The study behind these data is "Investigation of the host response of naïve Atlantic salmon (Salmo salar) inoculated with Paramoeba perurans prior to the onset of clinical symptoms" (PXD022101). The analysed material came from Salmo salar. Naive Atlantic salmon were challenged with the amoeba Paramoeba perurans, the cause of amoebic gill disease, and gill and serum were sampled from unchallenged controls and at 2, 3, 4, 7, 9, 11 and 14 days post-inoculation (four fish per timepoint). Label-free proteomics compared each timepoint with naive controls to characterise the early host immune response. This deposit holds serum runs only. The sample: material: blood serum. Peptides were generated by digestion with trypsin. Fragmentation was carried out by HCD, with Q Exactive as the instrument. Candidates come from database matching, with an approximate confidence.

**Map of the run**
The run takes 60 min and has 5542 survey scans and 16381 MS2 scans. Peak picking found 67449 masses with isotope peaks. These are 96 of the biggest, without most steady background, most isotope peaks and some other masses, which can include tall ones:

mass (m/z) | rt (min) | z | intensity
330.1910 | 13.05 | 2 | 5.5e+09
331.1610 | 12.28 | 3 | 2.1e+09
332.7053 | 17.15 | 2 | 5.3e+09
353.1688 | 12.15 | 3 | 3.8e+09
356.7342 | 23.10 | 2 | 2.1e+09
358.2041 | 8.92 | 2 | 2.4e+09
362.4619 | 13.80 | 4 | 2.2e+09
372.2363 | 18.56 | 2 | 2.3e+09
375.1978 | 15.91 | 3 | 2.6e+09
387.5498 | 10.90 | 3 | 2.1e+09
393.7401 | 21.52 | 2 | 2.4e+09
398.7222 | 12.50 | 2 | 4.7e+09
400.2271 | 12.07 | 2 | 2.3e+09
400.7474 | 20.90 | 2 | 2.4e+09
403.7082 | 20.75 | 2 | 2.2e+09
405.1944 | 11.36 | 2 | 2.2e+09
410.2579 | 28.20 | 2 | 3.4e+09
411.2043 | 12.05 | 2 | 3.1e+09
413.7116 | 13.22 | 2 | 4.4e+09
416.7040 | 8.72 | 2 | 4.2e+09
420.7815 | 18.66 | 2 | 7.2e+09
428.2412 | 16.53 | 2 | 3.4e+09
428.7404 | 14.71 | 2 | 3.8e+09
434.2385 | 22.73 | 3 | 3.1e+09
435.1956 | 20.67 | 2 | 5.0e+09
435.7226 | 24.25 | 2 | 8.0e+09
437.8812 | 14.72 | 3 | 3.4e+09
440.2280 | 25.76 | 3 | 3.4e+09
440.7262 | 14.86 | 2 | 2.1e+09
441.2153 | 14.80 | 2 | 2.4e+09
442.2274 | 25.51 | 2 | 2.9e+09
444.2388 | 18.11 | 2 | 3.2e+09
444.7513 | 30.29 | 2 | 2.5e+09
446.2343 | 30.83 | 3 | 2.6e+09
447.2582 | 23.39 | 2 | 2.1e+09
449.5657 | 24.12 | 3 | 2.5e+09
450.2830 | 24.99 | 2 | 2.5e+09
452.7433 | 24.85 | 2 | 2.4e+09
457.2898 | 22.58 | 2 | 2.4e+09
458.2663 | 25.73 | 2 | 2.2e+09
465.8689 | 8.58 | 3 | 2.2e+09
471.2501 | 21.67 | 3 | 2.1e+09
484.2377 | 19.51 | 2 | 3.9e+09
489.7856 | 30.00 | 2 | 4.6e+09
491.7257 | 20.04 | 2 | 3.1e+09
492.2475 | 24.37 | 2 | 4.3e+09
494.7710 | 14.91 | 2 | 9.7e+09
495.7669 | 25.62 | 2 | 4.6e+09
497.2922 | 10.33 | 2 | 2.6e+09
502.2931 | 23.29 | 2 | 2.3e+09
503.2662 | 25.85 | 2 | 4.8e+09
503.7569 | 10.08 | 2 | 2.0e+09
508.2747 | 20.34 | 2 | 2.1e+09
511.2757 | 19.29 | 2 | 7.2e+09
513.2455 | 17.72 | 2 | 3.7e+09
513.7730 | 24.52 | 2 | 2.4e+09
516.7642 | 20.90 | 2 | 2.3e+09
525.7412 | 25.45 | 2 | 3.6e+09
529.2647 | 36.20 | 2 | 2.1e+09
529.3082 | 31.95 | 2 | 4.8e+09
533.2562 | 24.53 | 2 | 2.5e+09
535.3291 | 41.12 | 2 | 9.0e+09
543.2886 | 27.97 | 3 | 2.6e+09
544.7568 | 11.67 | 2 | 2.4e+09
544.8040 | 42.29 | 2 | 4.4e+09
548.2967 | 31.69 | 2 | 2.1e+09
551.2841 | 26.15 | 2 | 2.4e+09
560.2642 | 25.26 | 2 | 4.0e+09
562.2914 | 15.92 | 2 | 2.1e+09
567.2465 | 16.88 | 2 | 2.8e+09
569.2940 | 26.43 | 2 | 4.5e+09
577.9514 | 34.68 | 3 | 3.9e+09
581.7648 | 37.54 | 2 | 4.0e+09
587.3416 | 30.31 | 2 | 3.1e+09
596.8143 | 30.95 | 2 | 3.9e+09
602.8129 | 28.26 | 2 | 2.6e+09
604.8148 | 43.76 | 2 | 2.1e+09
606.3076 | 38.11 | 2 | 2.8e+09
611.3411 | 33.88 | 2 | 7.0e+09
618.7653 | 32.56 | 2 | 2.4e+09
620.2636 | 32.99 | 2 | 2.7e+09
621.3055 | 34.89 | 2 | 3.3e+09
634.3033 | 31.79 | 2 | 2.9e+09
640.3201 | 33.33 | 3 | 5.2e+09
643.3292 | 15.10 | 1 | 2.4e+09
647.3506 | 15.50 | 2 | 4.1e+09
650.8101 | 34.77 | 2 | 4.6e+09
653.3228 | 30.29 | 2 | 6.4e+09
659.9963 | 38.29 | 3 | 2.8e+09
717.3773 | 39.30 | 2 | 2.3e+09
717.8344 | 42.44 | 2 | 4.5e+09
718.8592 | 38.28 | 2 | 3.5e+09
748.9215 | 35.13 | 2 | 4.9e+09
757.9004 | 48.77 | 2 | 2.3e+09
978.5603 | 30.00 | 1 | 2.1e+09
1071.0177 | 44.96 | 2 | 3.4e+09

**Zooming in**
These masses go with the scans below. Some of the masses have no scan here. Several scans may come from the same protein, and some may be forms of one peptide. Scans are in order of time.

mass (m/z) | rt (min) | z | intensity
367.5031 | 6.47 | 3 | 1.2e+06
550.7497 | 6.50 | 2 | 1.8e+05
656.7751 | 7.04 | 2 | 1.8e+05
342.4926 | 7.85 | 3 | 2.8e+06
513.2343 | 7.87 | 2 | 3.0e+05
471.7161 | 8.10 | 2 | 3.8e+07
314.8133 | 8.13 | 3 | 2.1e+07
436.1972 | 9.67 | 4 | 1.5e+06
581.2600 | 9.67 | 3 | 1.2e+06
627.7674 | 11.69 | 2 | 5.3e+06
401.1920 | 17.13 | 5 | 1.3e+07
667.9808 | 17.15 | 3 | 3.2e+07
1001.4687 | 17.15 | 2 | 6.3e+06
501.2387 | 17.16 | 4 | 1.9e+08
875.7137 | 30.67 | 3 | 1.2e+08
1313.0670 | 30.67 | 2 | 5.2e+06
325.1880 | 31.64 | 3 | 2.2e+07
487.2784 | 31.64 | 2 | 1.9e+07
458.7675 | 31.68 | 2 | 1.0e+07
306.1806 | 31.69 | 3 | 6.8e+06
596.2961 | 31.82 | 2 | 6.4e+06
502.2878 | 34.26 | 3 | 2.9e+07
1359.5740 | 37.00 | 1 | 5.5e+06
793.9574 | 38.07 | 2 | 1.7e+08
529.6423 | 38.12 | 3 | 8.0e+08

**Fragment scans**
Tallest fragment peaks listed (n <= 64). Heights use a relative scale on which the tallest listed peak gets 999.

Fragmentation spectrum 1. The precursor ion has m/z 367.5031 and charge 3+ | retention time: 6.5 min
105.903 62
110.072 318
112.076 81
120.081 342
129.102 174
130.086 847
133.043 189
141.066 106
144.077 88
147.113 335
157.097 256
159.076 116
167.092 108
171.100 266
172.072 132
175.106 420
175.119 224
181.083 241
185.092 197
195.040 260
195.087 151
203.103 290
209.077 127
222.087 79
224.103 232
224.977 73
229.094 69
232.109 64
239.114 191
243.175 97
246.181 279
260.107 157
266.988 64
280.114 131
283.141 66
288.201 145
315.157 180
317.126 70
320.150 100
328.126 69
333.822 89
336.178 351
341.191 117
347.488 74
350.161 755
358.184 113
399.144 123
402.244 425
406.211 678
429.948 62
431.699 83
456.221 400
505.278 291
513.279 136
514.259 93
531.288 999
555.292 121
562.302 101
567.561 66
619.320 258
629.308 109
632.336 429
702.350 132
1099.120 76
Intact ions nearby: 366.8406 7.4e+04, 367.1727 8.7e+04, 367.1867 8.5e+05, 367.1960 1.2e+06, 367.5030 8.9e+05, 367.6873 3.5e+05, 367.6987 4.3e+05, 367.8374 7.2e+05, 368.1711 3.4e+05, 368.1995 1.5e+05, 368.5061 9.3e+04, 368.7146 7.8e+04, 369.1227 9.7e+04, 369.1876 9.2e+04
Interpretation: THC(cam)FVDH(cam)K, high
Labelled peaks:
* 130.086 = y1-NH3
* 456.221 = y3
* 120.081 = F immonium
* 147.113 = y1
* 110.072 = H immonium
* 171.100 = y2^2
* 239.114 = b2
* 133.043 = C(cam) immonium
* 129.102 = y1-H2O
* 702.350 = y5
* 399.144 = b3
* 555.292 = y4
* 341.191 = y2
* 333.822 = y7^3
* 431.699 = y6^2

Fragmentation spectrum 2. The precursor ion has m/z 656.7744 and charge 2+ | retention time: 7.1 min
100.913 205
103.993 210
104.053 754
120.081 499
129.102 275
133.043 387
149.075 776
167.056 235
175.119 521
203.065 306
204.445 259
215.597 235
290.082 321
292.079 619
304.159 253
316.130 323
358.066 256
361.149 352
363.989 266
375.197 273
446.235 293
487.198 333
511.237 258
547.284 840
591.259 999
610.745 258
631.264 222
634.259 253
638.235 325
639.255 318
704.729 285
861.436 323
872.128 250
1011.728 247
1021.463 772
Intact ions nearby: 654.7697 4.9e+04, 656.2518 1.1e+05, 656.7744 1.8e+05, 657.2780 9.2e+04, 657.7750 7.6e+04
Interpretation: MC(cam)C(cam)EK(cam)TAAER, moderate; MC(cam)C(cam)E(cam)KTAAER, very low
Labelled peaks under the best match:
* 591.259 = y9^2
* 547.284 = y5
* 1021.463 = y8
* 104.053 = M immonium
* 292.079 = b2
* 175.119 = y1
* 133.043 = C(cam) immonium
* 861.436 = y7
* 446.235 = y4
* 375.197 = y3
* 511.237 = y8^2
* 304.159 = y2

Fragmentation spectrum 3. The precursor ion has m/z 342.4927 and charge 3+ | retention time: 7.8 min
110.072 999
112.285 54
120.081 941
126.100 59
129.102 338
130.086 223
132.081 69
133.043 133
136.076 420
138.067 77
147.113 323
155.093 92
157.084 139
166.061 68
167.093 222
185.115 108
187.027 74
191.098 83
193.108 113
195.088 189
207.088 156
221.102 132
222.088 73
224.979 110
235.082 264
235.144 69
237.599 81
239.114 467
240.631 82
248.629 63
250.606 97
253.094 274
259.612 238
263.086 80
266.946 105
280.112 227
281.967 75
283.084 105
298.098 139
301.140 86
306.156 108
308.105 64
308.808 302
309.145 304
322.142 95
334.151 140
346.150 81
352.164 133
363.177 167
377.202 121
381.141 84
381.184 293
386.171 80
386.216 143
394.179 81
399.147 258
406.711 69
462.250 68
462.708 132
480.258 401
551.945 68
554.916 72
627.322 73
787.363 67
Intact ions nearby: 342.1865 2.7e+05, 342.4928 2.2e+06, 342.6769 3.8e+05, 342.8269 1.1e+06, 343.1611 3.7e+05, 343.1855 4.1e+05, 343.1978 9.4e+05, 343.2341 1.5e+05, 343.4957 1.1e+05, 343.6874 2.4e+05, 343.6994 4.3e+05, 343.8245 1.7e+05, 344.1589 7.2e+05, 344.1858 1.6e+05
Against scan 1, this peptide measures about 75.03 Da lighter. The peaks in common include that scan's b2, b3 and y1. Shifted by that mass, divided by the ion's charge: that scan's y3 to 381.184, y4 to 480.258, y5 to 627.322, y6^2 to 394.179, y7^3 to 308.808.
Interpretation: THC(cam)FVD(-h2o)HK, high
Labelled peaks:
* 110.072 = H immonium
* 120.081 = F immonium
* 239.114 = b2
* 480.258 = y4
* 129.102 = y1-H2O
* 147.113 = y1
* 309.145 = y7^3 iso1
* 308.808 = y7^3
* 381.184 = y3
* 235.082 = internal D(-h2o)H
* 399.147 = b3
* 280.112 = internal C(cam)F-CO
* 130.086 = y1-NH3
* 363.177 = y3-H2O
* 207.088 = internal D(-h2o)H-CO
* 334.151 = internal VD(-h2o)H
* 298.098 = internal HC(cam)
* 133.043 = C(cam) immonium
* 462.708 = y7^2
* 221.102 = b2-H2O
* 381.141 = b3-H2O
* 191.098 = y3^2
* 240.631 = y4^2
* 394.179 = y6^2
* 627.322 = y5
* 462.250 = y4-H2O
* 787.363 = y6
* 308.105 = internal C(cam)F

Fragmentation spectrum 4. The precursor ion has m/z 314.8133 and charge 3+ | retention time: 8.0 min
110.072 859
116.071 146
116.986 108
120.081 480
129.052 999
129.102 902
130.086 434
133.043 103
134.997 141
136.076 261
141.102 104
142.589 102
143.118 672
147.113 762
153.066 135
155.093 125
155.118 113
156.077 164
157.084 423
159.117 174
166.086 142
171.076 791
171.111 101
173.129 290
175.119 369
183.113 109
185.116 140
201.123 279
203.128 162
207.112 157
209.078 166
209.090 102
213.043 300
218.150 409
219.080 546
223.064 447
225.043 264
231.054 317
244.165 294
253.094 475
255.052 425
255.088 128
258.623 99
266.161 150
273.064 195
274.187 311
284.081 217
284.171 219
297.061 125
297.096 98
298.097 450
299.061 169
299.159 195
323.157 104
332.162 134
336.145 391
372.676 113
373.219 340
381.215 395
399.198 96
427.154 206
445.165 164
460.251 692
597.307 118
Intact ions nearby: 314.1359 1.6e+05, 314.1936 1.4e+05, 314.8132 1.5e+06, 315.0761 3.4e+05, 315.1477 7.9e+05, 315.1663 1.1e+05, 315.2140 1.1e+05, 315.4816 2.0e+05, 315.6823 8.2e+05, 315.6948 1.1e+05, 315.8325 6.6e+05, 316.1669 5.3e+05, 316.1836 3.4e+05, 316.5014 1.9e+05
Interpretation: HC(cam)FVDHK, high
Labelled peaks:
* 129.102 = y1-H2O
* 110.072 = H immonium
* 147.113 = y1
* 120.081 = F immonium
* 298.097 = b2
* 130.086 = y1-NH3
* 284.171 = y2
* 427.154 = b3-H2O
* 445.165 = b3
* 266.161 = y2-H2O
* 133.043 = C(cam) immonium
* 142.589 = y2^2
* 399.198 = y3

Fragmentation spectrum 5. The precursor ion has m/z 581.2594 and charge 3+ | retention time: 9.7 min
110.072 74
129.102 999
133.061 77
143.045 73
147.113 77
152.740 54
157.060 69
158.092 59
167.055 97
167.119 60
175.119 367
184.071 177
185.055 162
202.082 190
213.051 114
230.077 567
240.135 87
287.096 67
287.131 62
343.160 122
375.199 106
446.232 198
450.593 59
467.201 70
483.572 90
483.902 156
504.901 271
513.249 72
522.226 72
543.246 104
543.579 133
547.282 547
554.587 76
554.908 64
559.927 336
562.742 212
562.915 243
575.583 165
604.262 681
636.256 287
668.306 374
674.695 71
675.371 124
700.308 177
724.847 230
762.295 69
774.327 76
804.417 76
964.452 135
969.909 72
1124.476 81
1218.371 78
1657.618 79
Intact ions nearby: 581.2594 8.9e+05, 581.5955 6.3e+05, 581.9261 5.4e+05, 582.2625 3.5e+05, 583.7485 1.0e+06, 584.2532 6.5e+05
Interpretation: NDLKM(ox)C(cam)C(cam)EKTAAER, very high
Labelled peaks:
* 604.262 = y10-CH4SO^2
* 230.077 = b2
* 547.282 = y5
* 668.306 = y11-CH4SO^2
* 175.119 = y1
* 559.927 = parent-CH4SO^3
* 636.256 = y10^2
* 504.901 = y12^3
* 562.742 = y9^2
* 446.232 = y4
* 202.082 = a2
* 700.308 = y11^2
* 575.583 = parent-NH3^3
* 964.452 = y8
* 543.579 = y13^3 iso1
* 675.371 = y6
* 343.160 = b3
* 213.051 = b2-NH3
* 375.199 = y3
* 543.246 = y13^3
* 1124.476 = y9
* 804.417 = y7
* 287.131 = y2-NH3
* 158.092 = y1-NH3

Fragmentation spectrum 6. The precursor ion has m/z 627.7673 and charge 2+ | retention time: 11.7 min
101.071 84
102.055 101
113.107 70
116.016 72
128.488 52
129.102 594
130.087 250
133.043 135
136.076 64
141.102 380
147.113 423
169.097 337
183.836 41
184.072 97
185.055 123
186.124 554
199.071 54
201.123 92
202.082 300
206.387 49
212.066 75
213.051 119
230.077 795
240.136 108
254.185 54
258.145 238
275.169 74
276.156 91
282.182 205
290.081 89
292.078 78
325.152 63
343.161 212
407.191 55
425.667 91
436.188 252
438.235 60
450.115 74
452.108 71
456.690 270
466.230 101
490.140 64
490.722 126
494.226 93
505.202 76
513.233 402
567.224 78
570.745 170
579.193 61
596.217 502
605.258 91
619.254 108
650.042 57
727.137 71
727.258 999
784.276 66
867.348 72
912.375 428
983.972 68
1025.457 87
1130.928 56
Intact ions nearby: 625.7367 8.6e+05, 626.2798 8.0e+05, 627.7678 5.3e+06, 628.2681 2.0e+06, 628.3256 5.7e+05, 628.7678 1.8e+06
Compared with scan 5, the neutral mass is about 487.24 Da lighter. Recurring here: scan 5's b2 and b3. Moved by the same mass, divided by the ion's charge: that scan's y11^2 to 456.690 (y6^2 here).
Interpretation: NDLK(cam)MC(cam)C(cam)EK, moderate
Labelled peaks:
* 727.258 = y5
* 230.077 = b2
* 129.102 = y1-H2O
* 596.217 = y4
* 912.375 = y6
* 147.113 = y1
* 513.233 = y7^2
* 202.082 = a2
* 456.690 = y6^2
* 436.188 = y3
* 130.087 = y1-NH3
* 258.145 = y2-H2O
* 343.161 = b3
* 570.745 = y8^2
* 133.043 = C(cam) immonium
* 213.051 = b2-NH3
* 619.254 = parent-NH3^2
* 102.055 = E immonium
* 276.156 = y2
* 290.081 = internal C(cam)E
* 1025.457 = y7
* 292.078 = internal MC(cam)
* 212.066 = b2-H2O
* 450.115 = internal C(cam)C(cam)E
* 452.108 = internal MC(cam)C(cam)
* 325.152 = b3-H2O
* 579.193 = y4-NH3

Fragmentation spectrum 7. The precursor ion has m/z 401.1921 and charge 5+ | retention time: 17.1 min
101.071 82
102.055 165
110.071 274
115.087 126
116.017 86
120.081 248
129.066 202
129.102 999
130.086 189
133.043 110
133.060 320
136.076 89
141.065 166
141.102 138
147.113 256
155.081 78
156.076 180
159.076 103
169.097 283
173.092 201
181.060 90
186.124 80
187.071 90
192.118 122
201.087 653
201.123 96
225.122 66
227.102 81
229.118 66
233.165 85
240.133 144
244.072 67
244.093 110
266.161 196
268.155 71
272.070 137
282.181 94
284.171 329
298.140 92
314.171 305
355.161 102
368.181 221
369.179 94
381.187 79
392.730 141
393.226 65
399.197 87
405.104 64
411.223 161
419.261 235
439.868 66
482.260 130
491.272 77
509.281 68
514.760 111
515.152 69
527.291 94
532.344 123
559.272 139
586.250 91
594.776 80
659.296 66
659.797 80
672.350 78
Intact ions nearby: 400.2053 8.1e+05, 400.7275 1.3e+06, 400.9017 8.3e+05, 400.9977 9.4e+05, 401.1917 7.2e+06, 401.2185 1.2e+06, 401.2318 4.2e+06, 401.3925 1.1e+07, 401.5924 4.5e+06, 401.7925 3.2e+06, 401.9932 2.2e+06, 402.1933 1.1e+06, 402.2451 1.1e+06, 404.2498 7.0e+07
Interpretation: AELPAADQC(cam)EDFKKDHK, very high
Labelled peaks:
* 129.102 = y1-H2O
* 201.087 = b2
* 284.171 = y2
* 314.171 = b3
* 110.071 = H immonium
* 147.113 = y1
* 120.081 = F immonium
* 173.092 = a2
* 266.161 = y2-H2O
* 130.086 = y1-NH3
* 102.055 = E immonium
* 411.223 = b4
* 240.133 = internal PAA
* 392.730 = y6-H2O^2
* 482.260 = b5
* 514.760 = y8-H2O^2
* 133.043 = C(cam) immonium
* 355.161 = internal PAAD
* 282.181 = internal LPA
* 527.291 = y4
* 399.197 = y3
* 101.071 = Q immonium
* 594.776 = y9-H2O^2
* 659.797 = y10-NH3^2 iso1
* 381.187 = y3-H2O
* 268.155 = y6^3
* 509.281 = y4-H2O
* 659.296 = y10-NH3^2
* 405.104 = internal C(cam)ED
Further peaks fit a co-eluting peptide: DSKDLLLSGKK (3+), giving y4 419.261, y5 532.344, b5 559.272, b6 672.350

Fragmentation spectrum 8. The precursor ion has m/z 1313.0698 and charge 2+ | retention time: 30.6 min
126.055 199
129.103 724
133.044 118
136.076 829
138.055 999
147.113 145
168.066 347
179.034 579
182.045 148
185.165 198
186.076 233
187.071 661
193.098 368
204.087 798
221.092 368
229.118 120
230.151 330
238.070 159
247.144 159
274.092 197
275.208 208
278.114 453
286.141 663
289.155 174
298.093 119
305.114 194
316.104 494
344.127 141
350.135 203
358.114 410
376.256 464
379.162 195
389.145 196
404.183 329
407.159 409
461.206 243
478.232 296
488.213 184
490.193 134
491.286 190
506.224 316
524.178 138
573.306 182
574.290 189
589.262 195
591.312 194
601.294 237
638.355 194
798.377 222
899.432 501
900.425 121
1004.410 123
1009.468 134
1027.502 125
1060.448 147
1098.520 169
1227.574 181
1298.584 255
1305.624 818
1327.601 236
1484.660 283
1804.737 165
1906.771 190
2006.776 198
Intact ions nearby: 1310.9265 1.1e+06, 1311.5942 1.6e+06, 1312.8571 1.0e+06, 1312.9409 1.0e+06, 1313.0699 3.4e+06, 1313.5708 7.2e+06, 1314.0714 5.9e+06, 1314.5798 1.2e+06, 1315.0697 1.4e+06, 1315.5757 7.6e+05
Interpretation: GYGEVLTTC(cam)C(cam)GEAEAQTC(cam)FDTKK, very high
Labelled peaks:
* 136.076 = Y immonium
* 129.103 = y1-H2O
* 286.141 = internal GEV
* 899.432 = y7
* 376.256 = y3
* 278.114 = b3
* 407.159 = b4
* 221.092 = b2
* 193.098 = a2
* 506.224 = b5
* 478.232 = a5
* 1484.660 = y13
* 1298.584 = y11
* 601.294 = b6-H2O
* 798.377 = y6
* 275.208 = y2
* 350.135 = internal YGE
* 389.145 = b4-H2O
* 379.162 = a4
* 638.355 = y5
* 491.286 = y4
* 488.213 = b5-H2O
* 1227.574 = y10
* 1098.520 = y9
* 1804.737 = y15
* 1060.448 = y18^2
* 147.113 = y1
* 524.178 = internal TC(cam)FD
* 1009.468 = y8-H2O
* 1027.502 = y8
* 133.044 = C(cam) immonium

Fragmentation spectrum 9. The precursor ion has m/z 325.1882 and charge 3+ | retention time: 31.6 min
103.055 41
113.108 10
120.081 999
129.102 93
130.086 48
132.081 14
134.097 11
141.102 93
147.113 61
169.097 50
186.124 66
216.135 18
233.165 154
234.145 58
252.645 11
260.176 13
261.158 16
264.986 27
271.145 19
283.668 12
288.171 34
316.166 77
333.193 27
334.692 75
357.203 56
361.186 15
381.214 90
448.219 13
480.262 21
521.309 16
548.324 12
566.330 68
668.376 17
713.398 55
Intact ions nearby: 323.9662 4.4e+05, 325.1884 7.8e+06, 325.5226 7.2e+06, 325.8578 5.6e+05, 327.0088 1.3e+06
Interpretation: FIFK(cam)FSK, high
Labelled peaks:
* 120.081 = F immonium
* 233.165 = a2
* 129.102 = y1-H2O
* 381.214 = y3
* 566.330 = y4
* 147.113 = y1
* 234.145 = y2
* 357.203 = y5^2
* 713.398 = y5
* 130.086 = y1-NH3
* 288.171 = b4-H2O^2
* 333.193 = internal FK(cam)
* 480.262 = internal FK(cam)F
* 216.135 = y2-H2O
* 261.158 = b2
* 283.668 = y4^2
* 548.324 = y4-H2O

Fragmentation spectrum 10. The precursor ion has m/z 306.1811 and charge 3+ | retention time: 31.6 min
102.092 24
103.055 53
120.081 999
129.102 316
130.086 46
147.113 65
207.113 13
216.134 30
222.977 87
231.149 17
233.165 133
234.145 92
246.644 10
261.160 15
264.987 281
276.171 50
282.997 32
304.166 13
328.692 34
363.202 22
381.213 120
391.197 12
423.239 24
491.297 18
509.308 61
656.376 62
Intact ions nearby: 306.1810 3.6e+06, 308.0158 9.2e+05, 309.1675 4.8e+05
Compared with scan 9, this peptide measures about 57.02 Da lighter. Recurring here: that scan's b2, y1, y2 and y3. Shifted by that mass, divided by the ion's charge: that scan's y4 to 509.308, y5 to 656.376, y5^2 to 328.692.
Interpretation: FIFKFSK, very high
Labelled peaks:
* 120.081 = F immonium
* 129.102 = y1-H2O
* 233.165 = a2
* 381.213 = y3
* 234.145 = y2
* 147.113 = y1
* 656.376 = y5
* 509.308 = y4
* 276.171 = internal FK
* 130.086 = y1-NH3
* 328.692 = y5^2
* 216.134 = y2-H2O
* 423.239 = internal FKF
* 363.202 = y3-H2O
* 491.297 = y4-H2O
* 261.160 = b2
* 246.644 = y4-NH3^2

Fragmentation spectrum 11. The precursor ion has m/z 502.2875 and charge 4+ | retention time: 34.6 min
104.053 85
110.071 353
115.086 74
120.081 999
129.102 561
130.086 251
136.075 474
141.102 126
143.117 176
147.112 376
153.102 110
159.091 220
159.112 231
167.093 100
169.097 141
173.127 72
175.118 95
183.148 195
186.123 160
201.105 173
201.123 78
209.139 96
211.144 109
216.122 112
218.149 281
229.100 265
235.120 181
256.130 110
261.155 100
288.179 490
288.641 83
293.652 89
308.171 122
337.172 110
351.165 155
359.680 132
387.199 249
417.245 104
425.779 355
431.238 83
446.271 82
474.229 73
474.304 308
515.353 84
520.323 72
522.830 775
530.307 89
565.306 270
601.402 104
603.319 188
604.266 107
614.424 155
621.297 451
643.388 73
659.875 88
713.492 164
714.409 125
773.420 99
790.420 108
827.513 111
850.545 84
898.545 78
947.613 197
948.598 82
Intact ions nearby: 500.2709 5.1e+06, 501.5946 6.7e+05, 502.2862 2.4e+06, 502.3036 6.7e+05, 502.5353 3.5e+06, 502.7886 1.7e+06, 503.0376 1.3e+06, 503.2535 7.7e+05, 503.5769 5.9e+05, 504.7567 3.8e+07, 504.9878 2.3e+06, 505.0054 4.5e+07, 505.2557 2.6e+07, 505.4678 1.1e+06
Interpretation: (cam)-FSKSNPMLPPHVVLAIAK, low; FSK(cam)SNPMLPPHVVLAIAK, very low
Labelled peaks under the best match:
* 120.081 = F immonium
* 522.830 = y10^2
* 129.102 = y1-H2O
* 621.297 = b5
* 147.112 = y1
* 425.779 = y8^2
* 110.071 = H immonium
* 474.304 = y9^2
* 218.149 = y2
* 229.100 = internal PM
* 130.086 = y1-NH3
* 183.148 = internal LP-CO
* 235.120 = internal PH
* 201.105 = internal PM-CO
* 713.492 = y7
* 614.424 = y6
* 351.165 = b6-NH3^2
* 359.680 = b6^2
* 211.144 = internal LP
* 604.266 = b5-NH3
* 530.307 = internal PPHVV
* 104.053 = M immonium
* 515.353 = y5
* 850.545 = y8
* 431.238 = internal PPHV
* 201.123 = y2-NH3
* 643.388 = internal PPHVVL

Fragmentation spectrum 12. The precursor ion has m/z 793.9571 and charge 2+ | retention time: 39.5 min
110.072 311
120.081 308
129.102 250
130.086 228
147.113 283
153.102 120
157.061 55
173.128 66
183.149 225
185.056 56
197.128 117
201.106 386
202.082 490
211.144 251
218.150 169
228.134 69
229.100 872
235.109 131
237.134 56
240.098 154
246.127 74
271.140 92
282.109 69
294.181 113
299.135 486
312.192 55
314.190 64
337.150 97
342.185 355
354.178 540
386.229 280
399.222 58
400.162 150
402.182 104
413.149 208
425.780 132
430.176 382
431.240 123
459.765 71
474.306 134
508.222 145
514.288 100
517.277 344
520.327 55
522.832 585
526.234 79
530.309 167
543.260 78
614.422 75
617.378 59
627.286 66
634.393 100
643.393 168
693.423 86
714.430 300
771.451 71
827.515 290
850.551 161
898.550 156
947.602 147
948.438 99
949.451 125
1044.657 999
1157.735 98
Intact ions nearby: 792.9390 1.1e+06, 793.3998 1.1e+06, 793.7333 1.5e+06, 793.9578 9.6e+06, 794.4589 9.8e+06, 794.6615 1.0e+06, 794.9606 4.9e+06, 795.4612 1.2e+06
Interpretation: SNPMLPPHVVLAIAK, very high
Labelled peaks:
* 1044.657 = y10
* 229.100 = internal PM
* 522.832 = y10^2
* 202.082 = b2
* 299.135 = b3
* 201.106 = internal PM-CO
* 430.176 = b4
* 342.185 = internal PML
* 110.072 = H immonium
* 147.113 = y1
* 211.144 = internal LP
* 129.102 = y1-H2O
* 130.086 = y1-NH3
* 183.149 = internal LP-CO
* 413.149 = b4-NH3
* 218.150 = y2
* 643.393 = internal PPHVVL
* 530.309 = internal PPHVV
* 850.551 = y8
* 947.602 = y9
* 474.306 = y9^2
* 425.780 = y8^2
* 431.240 = internal PPHV
* 402.182 = a4
* 1157.735 = y11
* 271.140 = a3
* 693.423 = y13^2
* 526.234 = b5-NH3
* 543.260 = b5
* 614.422 = y6
* 282.109 = b3-NH3
* 617.378 = internal PHVVLA
* 185.056 = b2-NH3
* 237.134 = internal HV

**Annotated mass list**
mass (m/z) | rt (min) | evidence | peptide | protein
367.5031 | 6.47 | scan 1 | THC(cam)FVDH(cam)K | alb2 (or a close relative)
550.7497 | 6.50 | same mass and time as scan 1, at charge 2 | THC(cam)FVDH(cam)K | alb2 (or a close relative)
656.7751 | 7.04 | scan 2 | MC(cam)C(cam)EK(cam)TAAER (uncertain) | alb2 (or a close relative), if the peptide is right
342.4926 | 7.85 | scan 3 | THC(cam)FVD(-h2o)HK | alb2 (or a close relative)
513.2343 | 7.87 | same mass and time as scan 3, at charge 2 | THC(cam)FVD(-h2o)HK | alb2 (or a close relative)
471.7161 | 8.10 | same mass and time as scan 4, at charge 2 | HC(cam)FVDHK | alb2 (or a close relative)
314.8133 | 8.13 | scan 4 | HC(cam)FVDHK | alb2 (or a close relative)
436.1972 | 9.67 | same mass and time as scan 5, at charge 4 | NDLKM(ox)C(cam)C(cam)EKTAAER | alb2 (or a close relative)
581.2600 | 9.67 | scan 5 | NDLKM(ox)C(cam)C(cam)EKTAAER | alb2 (or a close relative)
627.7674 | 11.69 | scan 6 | NDLK(cam)MC(cam)C(cam)EK (uncertain) | alb2 (or a close relative), if the peptide is right
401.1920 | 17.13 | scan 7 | AELPAADQC(cam)EDFKKDHK | alb2 (or a close relative)
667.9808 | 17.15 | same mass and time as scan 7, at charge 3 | AELPAADQC(cam)EDFKKDHK | alb2 (or a close relative)
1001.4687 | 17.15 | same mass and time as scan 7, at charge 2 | AELPAADQC(cam)EDFKKDHK | alb2 (or a close relative)
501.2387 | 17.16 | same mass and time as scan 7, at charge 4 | AELPAADQC(cam)EDFKKDHK | alb2 (or a close relative)
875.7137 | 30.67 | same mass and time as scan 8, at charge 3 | GYGEVLTTC(cam)C(cam)GEAEAQTC(cam)FDTKK | alb2 (or a close relative)
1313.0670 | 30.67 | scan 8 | GYGEVLTTC(cam)C(cam)GEAEAQTC(cam)FDTKK | alb2 (or a close relative)
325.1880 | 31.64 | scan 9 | FIFK(cam)FSK | alb2 (or a close relative)
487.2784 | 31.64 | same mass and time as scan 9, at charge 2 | FIFK(cam)FSK | alb2 (or a close relative)
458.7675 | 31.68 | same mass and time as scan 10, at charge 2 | FIFKFSK | alb2 (or a close relative)
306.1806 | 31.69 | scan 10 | FIFKFSK | alb2 (or a close relative)
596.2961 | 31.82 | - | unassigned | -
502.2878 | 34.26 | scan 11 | (cam)-FSKSNPMLPPHVVLAIAK (only a guess) | alb2 (or a close relative), if the peptide is right
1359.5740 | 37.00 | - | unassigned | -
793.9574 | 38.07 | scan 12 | SNPMLPPHVVLAIAK | alb2 (or a close relative)
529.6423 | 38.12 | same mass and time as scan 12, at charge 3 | SNPMLPPHVVLAIAK | alb2 (or a close relative)

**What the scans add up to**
- Scans 1, 3, 4, 5, 7, 8, 9, 10 and 12: 7 peptides of Albumin 2 (alb2, Q03156). These scans cover residues 102-123, 134-150 and 156-200 of its 608 residues. Each could also come from a close relative. Scans 2, 6 and 11 may belong here too.